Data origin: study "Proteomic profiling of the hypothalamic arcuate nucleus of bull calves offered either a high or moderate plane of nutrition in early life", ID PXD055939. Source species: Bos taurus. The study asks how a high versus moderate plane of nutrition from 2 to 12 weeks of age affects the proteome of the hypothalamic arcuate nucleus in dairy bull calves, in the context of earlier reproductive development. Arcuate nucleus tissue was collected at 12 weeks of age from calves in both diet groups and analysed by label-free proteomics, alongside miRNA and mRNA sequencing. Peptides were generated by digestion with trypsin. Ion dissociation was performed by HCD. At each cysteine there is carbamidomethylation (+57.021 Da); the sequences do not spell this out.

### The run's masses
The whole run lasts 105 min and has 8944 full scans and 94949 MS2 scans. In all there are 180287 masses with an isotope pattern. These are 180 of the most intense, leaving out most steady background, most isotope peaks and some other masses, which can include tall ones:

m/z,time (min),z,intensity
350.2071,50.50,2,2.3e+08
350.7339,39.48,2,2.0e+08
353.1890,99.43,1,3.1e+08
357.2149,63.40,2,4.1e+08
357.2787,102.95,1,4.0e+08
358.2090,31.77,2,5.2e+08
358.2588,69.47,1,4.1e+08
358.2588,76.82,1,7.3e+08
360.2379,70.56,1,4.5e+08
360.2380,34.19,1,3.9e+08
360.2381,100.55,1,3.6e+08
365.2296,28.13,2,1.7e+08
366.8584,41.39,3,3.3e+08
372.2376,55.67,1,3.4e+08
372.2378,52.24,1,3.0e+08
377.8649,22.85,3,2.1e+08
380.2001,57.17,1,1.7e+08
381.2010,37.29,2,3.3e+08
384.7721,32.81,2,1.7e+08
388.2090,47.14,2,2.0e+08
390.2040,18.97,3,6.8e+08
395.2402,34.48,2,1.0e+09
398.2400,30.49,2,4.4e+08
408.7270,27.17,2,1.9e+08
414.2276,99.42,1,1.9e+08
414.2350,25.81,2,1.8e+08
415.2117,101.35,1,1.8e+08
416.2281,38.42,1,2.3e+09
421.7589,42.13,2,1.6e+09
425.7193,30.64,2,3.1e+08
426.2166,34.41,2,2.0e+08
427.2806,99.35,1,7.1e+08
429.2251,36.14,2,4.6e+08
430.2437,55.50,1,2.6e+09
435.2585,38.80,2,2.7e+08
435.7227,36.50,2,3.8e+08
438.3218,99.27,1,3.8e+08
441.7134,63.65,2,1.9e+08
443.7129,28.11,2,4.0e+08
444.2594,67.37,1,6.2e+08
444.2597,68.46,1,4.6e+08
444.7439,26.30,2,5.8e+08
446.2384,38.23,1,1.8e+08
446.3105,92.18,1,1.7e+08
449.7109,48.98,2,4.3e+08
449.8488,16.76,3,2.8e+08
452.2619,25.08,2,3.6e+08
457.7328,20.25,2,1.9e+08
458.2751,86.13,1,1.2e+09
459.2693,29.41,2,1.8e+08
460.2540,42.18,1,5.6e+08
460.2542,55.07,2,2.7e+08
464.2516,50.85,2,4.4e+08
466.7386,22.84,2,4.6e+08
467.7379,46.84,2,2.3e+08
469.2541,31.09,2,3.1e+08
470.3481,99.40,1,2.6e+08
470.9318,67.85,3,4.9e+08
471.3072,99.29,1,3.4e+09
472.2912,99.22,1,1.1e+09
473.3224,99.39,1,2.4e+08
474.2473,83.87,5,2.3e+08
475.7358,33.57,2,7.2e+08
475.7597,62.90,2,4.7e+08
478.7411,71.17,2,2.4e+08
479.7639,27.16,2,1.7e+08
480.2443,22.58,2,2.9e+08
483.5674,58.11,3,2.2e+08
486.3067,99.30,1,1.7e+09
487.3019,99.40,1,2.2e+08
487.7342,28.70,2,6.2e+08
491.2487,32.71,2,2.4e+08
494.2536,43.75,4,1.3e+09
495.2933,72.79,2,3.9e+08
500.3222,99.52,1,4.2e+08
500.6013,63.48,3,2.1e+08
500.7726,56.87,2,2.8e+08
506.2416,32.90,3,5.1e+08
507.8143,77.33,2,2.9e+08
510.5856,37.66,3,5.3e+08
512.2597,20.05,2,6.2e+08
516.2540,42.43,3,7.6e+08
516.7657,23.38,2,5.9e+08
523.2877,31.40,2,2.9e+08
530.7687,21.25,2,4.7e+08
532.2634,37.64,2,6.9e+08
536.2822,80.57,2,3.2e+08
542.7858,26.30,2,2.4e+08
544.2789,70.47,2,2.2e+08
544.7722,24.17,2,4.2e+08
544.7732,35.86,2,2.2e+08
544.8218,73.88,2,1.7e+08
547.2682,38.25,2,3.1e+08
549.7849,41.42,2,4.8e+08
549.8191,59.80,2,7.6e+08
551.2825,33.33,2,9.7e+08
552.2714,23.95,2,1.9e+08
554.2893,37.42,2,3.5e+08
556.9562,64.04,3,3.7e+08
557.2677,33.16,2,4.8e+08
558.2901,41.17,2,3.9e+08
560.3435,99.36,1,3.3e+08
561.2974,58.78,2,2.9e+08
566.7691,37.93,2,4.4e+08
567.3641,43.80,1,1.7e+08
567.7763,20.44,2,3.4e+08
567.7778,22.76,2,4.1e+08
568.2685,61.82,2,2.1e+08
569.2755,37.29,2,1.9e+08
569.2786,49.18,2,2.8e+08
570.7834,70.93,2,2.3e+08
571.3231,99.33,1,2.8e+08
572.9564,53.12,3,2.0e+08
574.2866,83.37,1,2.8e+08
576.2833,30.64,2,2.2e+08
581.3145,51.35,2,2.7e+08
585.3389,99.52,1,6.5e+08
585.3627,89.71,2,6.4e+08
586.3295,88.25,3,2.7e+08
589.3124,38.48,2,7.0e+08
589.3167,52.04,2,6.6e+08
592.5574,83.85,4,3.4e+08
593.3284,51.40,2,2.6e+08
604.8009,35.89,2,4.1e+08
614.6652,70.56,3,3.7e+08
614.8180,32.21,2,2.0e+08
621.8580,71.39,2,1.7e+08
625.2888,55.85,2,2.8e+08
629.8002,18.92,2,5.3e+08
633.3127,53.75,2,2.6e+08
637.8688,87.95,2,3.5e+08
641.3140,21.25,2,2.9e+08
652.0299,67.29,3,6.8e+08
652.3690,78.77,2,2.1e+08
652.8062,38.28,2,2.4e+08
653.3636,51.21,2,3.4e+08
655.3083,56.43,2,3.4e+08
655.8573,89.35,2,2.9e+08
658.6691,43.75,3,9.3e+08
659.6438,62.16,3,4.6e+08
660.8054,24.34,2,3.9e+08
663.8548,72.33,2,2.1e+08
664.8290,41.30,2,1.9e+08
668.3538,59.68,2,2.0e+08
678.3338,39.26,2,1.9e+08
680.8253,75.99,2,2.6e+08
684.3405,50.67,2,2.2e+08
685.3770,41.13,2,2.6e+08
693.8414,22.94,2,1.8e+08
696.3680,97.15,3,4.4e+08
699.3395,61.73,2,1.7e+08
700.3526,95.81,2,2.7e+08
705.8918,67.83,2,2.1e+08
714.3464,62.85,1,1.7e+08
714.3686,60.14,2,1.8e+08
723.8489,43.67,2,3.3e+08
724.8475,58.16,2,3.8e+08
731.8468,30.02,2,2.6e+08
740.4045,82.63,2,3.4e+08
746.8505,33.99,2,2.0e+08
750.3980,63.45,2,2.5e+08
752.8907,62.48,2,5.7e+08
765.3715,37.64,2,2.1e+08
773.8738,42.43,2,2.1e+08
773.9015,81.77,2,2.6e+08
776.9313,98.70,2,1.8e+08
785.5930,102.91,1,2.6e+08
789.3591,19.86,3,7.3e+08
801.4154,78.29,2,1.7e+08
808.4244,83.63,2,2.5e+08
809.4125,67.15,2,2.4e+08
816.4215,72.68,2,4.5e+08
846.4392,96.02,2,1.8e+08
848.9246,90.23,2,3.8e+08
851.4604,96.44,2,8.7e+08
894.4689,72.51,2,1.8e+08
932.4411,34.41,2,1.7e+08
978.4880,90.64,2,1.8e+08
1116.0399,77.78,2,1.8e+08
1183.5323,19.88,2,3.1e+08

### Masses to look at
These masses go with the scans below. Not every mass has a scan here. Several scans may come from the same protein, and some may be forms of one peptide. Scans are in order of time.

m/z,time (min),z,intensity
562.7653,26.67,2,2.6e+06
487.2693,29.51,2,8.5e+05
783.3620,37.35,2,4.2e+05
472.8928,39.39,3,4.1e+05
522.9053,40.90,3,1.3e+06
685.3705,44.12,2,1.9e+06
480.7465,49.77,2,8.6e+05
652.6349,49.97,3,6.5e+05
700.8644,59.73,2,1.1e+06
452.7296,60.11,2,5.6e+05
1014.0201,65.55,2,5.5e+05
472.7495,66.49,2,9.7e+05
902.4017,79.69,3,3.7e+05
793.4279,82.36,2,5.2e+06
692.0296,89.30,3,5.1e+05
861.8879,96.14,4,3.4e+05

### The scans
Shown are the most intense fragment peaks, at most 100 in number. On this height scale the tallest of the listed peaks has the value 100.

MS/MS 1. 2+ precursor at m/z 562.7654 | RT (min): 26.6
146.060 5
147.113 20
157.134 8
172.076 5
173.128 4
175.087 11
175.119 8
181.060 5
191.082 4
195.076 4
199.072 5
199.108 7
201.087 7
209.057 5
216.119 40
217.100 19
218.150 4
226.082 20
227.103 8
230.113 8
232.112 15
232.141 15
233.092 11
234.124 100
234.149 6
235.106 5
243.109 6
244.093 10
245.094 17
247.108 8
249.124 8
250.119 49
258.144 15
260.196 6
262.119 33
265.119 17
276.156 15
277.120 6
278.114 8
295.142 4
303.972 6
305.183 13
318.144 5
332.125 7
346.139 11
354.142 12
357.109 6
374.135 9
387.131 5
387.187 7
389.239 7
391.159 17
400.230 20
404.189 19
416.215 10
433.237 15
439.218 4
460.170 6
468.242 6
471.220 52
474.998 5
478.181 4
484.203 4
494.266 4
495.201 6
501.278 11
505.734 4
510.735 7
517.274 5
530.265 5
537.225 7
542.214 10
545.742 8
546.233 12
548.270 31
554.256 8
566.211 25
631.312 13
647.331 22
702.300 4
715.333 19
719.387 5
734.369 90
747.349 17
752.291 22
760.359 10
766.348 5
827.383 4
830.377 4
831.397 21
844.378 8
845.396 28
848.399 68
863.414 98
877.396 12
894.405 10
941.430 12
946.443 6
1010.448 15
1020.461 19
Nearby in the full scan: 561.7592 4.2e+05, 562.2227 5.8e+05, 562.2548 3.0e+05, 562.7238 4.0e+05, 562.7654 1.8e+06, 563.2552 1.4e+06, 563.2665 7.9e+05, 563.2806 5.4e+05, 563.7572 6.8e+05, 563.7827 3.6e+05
Matched peaks: y1 147.11, y2 218.15, y3 305.18, y4 433.24, y5 548.27, y6 647.33, y7 734.37, y8 863.41, b2 262.12, b3 391.16, y4-NH3 416.22, y5-H2O 530.27, y8-H2O 845.40, b2-NH3 245.09, b3-NH3 374.14, a2 234.12, precursor-NH3++ 554.26
Match: NFESVDQSAK
Certainty: near certain
Protein: Protein FAM114A2 (FAM114A1, Q2T9N1)

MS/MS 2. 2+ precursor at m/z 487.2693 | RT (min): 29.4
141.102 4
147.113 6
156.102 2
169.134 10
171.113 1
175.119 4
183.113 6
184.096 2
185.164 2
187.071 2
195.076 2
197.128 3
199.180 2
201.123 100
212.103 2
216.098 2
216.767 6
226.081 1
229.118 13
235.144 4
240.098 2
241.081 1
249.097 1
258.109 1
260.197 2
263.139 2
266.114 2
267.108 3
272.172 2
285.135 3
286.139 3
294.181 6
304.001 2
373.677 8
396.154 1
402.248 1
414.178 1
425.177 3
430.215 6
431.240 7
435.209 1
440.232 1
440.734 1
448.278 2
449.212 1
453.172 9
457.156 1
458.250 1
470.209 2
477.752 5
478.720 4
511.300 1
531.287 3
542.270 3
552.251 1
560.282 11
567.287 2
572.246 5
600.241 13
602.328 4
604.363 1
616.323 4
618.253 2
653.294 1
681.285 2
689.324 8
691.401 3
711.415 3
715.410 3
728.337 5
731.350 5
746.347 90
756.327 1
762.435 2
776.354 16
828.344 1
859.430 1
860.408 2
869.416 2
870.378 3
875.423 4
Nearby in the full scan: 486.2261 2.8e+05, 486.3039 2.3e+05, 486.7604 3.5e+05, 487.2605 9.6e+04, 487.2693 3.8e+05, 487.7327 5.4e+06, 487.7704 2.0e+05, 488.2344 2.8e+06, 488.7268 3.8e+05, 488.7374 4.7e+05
Matched peaks: y1 147.11, y4 448.28, y6 604.36, y7 691.40, y8 762.44, b2 212.10, b2-NH3 195.08, b3-NH3 266.11
Match: NPASGVLTSK
Certainty: very likely
Protein: Zinc finger C2HC domain-containing protein 1A (ZC2HC1A, A4FUE7)
Likely also present: DLGEEHFK [z=2] - b2 229.12, b3 286.14, y2 294.18, y3 431.24, y4 560.28, b6 681.29, y5 689.32, y6 746.35, y7 859.43

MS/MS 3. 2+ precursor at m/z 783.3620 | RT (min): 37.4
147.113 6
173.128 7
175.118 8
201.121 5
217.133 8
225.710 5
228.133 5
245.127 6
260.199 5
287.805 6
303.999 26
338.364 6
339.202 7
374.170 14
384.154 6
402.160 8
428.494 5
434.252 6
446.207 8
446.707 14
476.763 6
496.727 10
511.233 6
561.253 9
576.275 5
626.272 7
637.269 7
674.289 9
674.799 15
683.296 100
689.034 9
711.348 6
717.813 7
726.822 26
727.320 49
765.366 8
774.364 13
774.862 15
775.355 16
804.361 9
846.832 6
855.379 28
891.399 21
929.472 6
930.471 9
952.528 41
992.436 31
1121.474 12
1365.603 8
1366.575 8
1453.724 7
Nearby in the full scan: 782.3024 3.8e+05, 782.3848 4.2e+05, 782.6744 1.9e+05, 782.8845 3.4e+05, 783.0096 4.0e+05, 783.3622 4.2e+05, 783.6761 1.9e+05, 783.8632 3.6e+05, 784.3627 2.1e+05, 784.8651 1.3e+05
Matched peaks: y1 175.12, y4 626.27, y5 727.32, y6 855.38, y7 992.44, y7++ 496.73, y8 1121.47, y8++ 561.25, y10 1365.60, y10++ 683.30, y11++ 726.82, b2 201.12, b6 711.35, y10-H2O++ 674.29, y10-NH3++ 674.80, y11-H2O++ 717.81, a2 173.13, precursor-H2O++ 774.36, precursor-NH3++ 774.86, int PF-CO 217.13, int PF 245.13, int PFE 374.17, int PFEH 511.23
Match: ISPFEHQTYCQR
Certainty: near certain
Protein: Mitogen-activated protein kinase 1 (MAPK1, P46196)

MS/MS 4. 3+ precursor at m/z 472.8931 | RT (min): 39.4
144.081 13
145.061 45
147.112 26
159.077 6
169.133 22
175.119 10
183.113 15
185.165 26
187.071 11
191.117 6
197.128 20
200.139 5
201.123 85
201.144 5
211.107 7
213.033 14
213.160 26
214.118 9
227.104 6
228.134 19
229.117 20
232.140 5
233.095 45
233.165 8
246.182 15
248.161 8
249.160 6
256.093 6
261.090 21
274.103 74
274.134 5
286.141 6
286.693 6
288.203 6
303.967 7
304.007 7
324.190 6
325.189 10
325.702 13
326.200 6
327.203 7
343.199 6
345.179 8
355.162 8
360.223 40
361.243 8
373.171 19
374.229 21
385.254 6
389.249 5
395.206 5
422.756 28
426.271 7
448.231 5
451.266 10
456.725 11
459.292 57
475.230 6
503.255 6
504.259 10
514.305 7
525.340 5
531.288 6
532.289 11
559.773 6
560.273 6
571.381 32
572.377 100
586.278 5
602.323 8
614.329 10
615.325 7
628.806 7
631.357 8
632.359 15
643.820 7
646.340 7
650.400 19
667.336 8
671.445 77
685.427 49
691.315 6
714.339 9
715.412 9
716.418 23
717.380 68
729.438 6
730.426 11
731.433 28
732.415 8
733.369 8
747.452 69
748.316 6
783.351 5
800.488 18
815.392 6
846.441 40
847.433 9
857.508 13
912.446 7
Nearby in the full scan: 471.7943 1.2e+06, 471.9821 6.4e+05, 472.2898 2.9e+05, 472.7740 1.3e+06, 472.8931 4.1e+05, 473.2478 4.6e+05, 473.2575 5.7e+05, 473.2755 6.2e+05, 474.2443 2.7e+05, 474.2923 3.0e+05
Matched peaks: y1 147.11, y6 714.34, y7 815.39, y8 912.45, y8++ 456.73, a2 233.17
Match: IFEDPTDSDLHK
Certainty: very likely
Protein: RAS protein activator like 2 (RASAL2, A0ABI0NND2)
Likely also present: SGEVLVNVK [z=2] - b2 145.06, y2 246.18, b3 274.10, y3 360.22, b4 373.17, y4 459.29, y5 572.38, y6 671.45, y7 800.49, y8 857.51

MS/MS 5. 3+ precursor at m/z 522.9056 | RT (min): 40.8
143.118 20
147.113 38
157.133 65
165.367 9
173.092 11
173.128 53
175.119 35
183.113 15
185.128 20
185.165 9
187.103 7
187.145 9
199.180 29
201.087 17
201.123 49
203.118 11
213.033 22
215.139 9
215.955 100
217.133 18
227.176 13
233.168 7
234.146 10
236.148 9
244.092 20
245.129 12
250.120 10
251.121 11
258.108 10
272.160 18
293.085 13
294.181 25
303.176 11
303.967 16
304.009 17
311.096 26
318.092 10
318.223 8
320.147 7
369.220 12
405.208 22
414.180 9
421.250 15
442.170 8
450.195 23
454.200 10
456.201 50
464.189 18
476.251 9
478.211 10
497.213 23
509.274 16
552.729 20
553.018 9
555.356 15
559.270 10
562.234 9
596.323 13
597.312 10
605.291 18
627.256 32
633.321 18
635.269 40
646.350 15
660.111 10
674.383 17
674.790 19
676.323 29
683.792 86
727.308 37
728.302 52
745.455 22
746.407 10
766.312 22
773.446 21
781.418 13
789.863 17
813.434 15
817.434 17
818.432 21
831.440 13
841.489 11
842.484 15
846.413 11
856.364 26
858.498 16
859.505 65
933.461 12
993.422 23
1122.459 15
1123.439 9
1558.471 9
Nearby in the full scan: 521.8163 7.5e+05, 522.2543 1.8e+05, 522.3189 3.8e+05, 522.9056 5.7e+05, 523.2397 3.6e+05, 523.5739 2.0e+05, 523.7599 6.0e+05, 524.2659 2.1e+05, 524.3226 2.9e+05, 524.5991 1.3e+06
Compared with scan 3, this peptide measures about 0.99 Da heavier. The peaks in common include that scan's b2 and y1. Shifted by that mass, divided by the ion's charge: scan 3's y4 to 627.26, y5 to 728.30, y6 to 856.36, y7 to 993.42, y7++ to 497.21.
Matched peaks: y1 175.12, y3 464.19, y4 627.26, y5 728.30, y6 856.36, y7 993.42, y7++ 497.21, y8 1122.46, y9++ 635.27, y10++ 683.79, y10+++ 456.20, y11++ 727.31, b2 201.12, y8-H2O++ 552.73, y10-H2O++ 674.79, b2-H2O 183.11, a2 173.13
Match: ISPFEHQTYCQ[Deamidated]R
Certainty: near certain
Protein: Mitogen-activated protein kinase 1 (MAPK1, P46196)

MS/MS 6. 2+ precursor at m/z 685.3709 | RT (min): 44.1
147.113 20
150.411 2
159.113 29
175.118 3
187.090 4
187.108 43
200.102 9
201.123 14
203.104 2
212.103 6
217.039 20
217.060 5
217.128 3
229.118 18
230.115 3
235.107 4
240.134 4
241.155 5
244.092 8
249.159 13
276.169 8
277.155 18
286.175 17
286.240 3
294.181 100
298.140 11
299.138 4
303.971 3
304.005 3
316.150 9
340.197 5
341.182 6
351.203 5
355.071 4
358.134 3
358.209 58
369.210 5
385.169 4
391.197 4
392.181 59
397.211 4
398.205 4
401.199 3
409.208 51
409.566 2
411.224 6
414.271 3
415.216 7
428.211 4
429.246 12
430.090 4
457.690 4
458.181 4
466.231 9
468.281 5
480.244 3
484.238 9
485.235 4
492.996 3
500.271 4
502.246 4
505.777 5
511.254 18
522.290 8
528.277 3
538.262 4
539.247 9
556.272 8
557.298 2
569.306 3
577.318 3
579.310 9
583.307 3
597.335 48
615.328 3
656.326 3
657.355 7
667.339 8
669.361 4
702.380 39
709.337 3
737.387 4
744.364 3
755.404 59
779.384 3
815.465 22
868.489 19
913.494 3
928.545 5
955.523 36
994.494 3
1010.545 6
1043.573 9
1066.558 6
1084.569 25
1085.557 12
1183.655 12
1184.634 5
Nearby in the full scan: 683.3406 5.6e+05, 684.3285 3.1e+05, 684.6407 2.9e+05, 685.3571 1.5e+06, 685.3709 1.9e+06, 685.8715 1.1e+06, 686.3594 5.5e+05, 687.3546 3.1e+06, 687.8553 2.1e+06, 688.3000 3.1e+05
Matched peaks: y1 147.11, y3 358.21, y4 429.25, y6 597.34, y8 755.40, y9 868.49, y10 955.52, y11 1084.57, b2 187.11, b3 286.18, b4 415.22, b5 502.25, b6 615.33, y3-H2O 340.20, y3-NH3 341.18, y7-NH3 667.34, y8-H2O 737.39, y11-H2O 1066.56, y12-H2O++ 583.31, b4-H2O 397.21, b5-H2O 484.24, a2 159.11, int PAA 240.13, int VES-H2O 298.14, int VES 316.15
Match: SVVESIASPAAPNK
Certainty: near certain
Protein: Serine/threonine-protein kinase PAK 3 (PAK3, A0A3Q1LSY0)

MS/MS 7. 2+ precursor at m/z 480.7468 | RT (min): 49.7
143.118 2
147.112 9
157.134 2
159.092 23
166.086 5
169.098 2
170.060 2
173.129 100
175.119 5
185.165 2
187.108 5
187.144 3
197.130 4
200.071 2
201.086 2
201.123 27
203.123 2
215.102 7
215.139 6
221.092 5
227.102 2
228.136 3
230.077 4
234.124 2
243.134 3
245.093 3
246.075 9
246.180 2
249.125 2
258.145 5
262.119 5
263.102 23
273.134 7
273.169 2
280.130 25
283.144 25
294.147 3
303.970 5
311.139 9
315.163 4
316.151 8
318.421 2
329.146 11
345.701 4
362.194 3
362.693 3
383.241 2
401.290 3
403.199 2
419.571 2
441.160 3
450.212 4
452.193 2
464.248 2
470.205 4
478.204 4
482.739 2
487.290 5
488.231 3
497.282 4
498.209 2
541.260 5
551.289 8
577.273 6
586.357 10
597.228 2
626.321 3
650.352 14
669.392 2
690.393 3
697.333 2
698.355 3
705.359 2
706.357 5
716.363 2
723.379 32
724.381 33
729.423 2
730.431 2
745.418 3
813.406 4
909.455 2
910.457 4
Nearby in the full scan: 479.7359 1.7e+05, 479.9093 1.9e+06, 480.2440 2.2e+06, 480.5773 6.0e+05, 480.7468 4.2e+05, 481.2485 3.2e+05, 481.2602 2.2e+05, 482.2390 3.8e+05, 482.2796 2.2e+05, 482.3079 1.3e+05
Matched peaks: y1 147.11, y2 294.15, y4 464.25, y5 551.29, y6 650.35, y7 813.41, b2 311.14, y6-CH4SO 586.36, a2 283.14
Match: FYVSGLM[Oxidation]K
Certainty: very likely
Protein: Adipocyte plasma membrane-associated protein (APMAP, Q3T0E5)

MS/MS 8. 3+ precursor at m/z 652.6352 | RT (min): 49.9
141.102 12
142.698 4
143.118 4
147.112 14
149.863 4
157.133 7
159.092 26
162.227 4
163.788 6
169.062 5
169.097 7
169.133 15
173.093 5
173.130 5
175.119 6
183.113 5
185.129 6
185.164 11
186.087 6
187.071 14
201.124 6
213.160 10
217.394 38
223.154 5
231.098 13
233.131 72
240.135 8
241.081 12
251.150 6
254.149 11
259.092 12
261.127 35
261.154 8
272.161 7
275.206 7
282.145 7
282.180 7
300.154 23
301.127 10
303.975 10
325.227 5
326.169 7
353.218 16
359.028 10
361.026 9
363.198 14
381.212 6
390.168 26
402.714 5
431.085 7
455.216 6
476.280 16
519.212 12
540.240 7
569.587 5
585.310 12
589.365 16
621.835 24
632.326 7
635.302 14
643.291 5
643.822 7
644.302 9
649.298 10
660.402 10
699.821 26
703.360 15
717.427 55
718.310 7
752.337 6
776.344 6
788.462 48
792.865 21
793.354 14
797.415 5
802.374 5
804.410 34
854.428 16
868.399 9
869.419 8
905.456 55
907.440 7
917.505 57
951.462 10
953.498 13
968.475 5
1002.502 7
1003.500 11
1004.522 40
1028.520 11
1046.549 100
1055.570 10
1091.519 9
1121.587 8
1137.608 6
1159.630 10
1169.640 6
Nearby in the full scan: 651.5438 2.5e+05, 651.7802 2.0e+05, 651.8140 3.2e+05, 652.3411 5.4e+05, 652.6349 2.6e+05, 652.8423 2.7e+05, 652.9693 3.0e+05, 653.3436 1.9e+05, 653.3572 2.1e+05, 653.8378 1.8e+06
Matched peaks: y1 147.11, y2 275.21, y7 868.40, y11++ 649.30, y12++ 699.82, y13++ 792.87, b2 259.09, b2-H2O 241.08, b4-H2O 540.24, a2 231.10, immonium W 159.09
Match: EELWTSNEVTM[Oxidation]ETDKK
Certainty: very likely
Protein: Protein FAM114A2 (FAM114A1, Q2T9N1)
Likely also present: EGIVTTAEQEVK [z=2] - b2 187.07, b3 300.15, y5 632.33, y6 703.36, y7 804.41, y8 905.46, y9 1004.52

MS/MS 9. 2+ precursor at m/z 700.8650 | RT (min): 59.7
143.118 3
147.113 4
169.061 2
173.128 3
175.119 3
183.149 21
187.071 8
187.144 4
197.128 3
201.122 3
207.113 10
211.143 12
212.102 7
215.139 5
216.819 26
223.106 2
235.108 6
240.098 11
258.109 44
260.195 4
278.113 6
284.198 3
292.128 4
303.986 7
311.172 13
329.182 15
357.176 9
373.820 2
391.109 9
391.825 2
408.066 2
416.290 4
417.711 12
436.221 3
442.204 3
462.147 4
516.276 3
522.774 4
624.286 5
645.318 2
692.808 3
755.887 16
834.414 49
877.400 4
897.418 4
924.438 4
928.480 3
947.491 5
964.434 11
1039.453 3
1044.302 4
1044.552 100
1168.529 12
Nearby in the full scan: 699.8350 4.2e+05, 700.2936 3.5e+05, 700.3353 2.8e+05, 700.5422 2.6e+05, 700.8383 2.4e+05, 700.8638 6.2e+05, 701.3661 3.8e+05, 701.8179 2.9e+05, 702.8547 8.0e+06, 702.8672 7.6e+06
Matched peaks: none
Match: no confident match

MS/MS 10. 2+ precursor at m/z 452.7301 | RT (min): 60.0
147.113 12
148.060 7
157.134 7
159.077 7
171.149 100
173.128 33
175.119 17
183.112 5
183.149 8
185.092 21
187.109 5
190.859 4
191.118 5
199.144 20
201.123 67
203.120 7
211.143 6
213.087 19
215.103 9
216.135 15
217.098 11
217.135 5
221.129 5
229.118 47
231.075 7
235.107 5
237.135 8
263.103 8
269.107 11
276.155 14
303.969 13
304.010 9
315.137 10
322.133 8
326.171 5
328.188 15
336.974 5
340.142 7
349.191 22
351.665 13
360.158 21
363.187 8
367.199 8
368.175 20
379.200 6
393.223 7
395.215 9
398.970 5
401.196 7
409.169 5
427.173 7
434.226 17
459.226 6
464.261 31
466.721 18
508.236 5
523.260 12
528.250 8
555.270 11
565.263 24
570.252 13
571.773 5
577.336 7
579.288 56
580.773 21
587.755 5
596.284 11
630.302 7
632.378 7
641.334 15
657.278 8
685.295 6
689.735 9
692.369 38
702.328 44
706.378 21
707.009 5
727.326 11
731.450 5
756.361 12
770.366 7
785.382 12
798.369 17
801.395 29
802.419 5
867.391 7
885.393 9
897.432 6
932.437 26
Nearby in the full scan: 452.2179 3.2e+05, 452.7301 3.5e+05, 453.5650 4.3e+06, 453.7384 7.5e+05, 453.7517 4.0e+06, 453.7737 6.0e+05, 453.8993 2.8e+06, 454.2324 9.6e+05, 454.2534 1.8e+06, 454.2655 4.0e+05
Matched peaks: y1 175.12, y3 393.22, y4 464.26, y5 579.29, y6 692.37, y7++ 395.22, b2 213.09, b3 326.17, a2 185.09
Match: DPLDAFAR
Certainty: near certain
Protein: ArfGAP with dual PH domains 1 (ADAP1, A0AAA9TDE4)
Likely also present: VVDLMVHMASKE [z=3] - y1 148.06, b2 199.14, y2 276.16, y3 363.19, y4 434.23, y5 565.26, y6 702.33, y7 801.40, y8 932.44

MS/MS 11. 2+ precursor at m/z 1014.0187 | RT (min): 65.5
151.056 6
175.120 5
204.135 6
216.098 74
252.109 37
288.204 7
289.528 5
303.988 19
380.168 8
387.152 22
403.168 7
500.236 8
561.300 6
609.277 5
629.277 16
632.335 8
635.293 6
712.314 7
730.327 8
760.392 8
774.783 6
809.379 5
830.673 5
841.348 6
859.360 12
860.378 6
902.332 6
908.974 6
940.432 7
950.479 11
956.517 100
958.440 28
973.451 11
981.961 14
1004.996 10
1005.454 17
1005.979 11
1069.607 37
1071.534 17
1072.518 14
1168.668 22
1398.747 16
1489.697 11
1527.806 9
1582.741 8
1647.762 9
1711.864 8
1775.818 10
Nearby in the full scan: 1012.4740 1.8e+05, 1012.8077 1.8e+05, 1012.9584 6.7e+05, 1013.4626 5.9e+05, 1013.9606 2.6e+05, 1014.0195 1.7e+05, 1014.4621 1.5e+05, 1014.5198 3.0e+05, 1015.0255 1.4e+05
Matched peaks: y2 204.14, y6 561.30, y7 632.34, y8 760.39, y10 956.52, y11 1069.61, y12 1168.67, y14 1398.75, y15 1527.81, b4 387.15, b5 500.24, b6 629.28, b7 730.33, b8 859.36, b9 958.44, b10 1071.53, b7-H2O 712.31, b8-H2O 841.35, b9-H2O 940.43, int SQ 216.10
Match: PSSDLETEVLPVQASQAAGK
Certainty: near certain
Protein: Protein FAM114A2 (FAM114A1, Q2T9N1)

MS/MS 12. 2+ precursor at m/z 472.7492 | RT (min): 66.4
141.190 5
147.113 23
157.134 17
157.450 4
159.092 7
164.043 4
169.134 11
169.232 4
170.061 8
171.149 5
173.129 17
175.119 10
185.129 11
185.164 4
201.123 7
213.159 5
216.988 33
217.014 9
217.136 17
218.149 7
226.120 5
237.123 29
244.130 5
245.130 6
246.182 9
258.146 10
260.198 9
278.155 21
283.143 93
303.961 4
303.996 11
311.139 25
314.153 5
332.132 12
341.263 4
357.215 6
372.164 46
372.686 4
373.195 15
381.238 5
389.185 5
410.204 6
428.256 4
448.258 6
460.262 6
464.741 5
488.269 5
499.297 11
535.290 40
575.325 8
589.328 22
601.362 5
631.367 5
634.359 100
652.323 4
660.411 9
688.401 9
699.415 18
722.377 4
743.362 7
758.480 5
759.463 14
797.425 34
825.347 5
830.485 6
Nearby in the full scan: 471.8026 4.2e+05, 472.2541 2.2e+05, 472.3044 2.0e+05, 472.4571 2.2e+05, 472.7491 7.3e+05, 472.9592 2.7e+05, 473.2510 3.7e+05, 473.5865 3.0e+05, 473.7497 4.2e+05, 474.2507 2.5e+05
Compared with scan 7, the neutral mass is about 16.00 Da lighter. The peaks in common include that scan's b2 and y1. Moved by the same mass: that scan's y2 to 278.16, y4 to 448.26, y5 to 535.29, y6 to 634.36, y7 to 797.43.
Matched peaks: y1 147.11, y2 278.16, y4 448.26, y5 535.29, y6 634.36, y7 797.43, b2 311.14, b3 410.20, a2 283.14, int VSG-H2O 226.12, int VSG 244.13, int SGL 258.15, int VSGL 357.22, int SGLM 389.19
Match: FYVSGLMK
Certainty: near certain
Protein: Adipocyte plasma membrane-associated protein (APMAP, Q3T0E5)

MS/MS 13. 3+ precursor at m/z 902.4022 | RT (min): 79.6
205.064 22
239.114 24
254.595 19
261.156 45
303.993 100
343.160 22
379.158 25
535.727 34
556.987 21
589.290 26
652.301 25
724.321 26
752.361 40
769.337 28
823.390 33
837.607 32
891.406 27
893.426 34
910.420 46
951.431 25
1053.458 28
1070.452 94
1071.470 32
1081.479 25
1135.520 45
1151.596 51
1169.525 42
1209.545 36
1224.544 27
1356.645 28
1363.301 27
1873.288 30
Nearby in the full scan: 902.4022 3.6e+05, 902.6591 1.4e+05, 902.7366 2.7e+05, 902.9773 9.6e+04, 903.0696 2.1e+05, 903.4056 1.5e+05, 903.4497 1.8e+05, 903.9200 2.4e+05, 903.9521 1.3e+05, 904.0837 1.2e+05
Matched peaks: y2 261.16, y5 589.29, y6 752.36, y7 823.39, y8 910.42, y9 1070.45, y9++ 535.73, b3 379.16, b11 1169.53, b6-H2O 724.32, b10-NH3 1081.48
Match: YTNLSYIGEGAYGM[Oxidation]VCSAYDNVNK
Certainty: very likely
Protein: Mitogen-activated protein kinase 1 (MAPK1, P46196)

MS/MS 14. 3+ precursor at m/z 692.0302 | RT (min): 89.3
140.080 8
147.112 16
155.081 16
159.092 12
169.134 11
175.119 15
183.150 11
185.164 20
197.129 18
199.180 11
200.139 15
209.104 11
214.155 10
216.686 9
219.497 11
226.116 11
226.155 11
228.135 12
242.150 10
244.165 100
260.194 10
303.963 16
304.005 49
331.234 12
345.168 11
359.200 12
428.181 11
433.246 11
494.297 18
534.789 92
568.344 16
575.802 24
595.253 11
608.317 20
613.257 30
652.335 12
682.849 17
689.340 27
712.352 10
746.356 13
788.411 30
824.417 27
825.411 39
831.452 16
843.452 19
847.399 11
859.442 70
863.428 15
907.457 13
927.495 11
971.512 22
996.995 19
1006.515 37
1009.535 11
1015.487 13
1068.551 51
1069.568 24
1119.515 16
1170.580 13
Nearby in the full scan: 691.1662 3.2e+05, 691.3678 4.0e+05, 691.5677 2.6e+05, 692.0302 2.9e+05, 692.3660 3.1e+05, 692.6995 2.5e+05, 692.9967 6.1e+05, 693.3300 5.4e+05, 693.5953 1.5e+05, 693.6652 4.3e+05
Matched peaks: y1 147.11, y2 244.17, y8 843.45, y10 971.51, y11 1068.55, y11++ 534.79, y12++ 608.32, b5 689.34, b5++ 345.17, b6 788.41, b7 859.44, b8 1006.52, y2-H2O 226.16, b17-NH3++ 907.46, a7 831.45, int PG 155.08, int VP-CO 169.13, int VP 197.13, int QV-CO 200.14, int LQ-CO 214.16, int PGA 226.12, int QV 228.14, int LQ 242.15
Match: FHYLQVAFPGASNADLVPK
Certainty: very likely
Protein: ArfGAP with dual PH domains 1 (ADAP1, A0AAA9TDE4)

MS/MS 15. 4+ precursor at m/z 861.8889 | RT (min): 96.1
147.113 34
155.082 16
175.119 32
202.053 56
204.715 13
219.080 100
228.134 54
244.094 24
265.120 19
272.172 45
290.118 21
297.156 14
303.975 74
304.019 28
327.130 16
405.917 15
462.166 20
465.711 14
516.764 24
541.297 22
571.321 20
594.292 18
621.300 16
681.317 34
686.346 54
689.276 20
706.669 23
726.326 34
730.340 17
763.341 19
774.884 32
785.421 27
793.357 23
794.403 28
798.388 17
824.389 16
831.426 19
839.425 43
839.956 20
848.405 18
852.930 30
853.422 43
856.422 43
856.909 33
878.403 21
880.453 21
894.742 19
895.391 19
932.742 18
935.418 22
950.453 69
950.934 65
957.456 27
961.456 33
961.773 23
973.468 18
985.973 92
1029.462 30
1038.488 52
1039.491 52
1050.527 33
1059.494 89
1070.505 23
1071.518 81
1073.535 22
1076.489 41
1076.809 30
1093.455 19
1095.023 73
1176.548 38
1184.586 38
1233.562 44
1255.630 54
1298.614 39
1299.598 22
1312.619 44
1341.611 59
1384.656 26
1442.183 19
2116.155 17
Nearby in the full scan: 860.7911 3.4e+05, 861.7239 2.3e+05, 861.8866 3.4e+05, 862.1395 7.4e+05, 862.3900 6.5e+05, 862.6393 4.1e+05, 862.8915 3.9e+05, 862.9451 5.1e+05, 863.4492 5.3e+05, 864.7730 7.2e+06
Matched peaks: y1 175.12, y2 272.17, y5 571.32, y6 686.35, y7 785.42, y9 1050.53, y11 1312.62, y13++ 774.88, y14++ 856.42, y16++ 950.45, y17++ 985.97, y18++ 1059.49, y18+++ 706.67, y19++ 1095.02, y19+++ 730.34, y20++ 1176.55, y21++ 1233.56, y23++ 1341.61, y23+++ 894.74, y25+++ 961.46, b2 219.08, b3 290.12, b5 462.17, b8 763.34, b11 1093.46, y9-H2O++ 516.76, b2-CH4SO 155.08, int EN 244.09
Match: AM[Oxidation]AGDTSLSENYAFAGMYHVFDQHVDEAVPR
Certainty: near certain
Protein: WD repeat-containing protein 13 (WDR13, Q08D81)

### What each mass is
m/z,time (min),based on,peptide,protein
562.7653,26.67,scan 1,NFESVDQSAK,FAM114A1
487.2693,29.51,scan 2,NPASGVLTSK,ZC2HC1A
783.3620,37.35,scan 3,ISPFEHQTYCQR,MAPK1
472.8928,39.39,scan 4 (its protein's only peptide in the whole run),IFEDPTDSDLHK,RASAL2 (rests on one peptide)
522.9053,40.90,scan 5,ISPFEHQTYCQ[Deamidated]R,MAPK1
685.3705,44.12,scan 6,SVVESIASPAAPNK,PAK3
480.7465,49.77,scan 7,FYVSGLM[Oxidation]K,APMAP
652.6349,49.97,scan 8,EELWTSNEVTM[Oxidation]ETDKK,FAM114A1
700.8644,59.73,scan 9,not assigned,-
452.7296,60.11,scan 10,DPLDAFAR,ADAP1
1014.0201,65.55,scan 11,PSSDLETEVLPVQASQAAGK,FAM114A1
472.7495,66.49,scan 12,FYVSGLMK,APMAP
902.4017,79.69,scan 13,YTNLSYIGEGAYGM[Oxidation]VCSAYDNVNK,MAPK1
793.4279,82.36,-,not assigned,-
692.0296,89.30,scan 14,FHYLQVAFPGASNADLVPK,ADAP1
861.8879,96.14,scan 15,AM[Oxidation]AGDTSLSENYAFAGMYHVFDQHVDEAVPR,WDR13

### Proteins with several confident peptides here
- Scans 1, 8 and 11: 3 peptides of Protein FAM114A2 (FAM114A1, Q2T9N1). These scans cover residues 29-38, 57-76 and 225-240 of its 500 residues.
- Scans 3, 5 and 13: 2 peptides of Mitogen-activated protein kinase 1 (MAPK1, P46196). These scans cover residues 25-48 and 56-67 of its 360 residues.
- Scans 10 and 14: 2 peptides of ArfGAP with dual PH domains 1 (ADAP1, A0AAA9TDE4). These scans cover residues 251-269 and 307-314 of its 394 residues.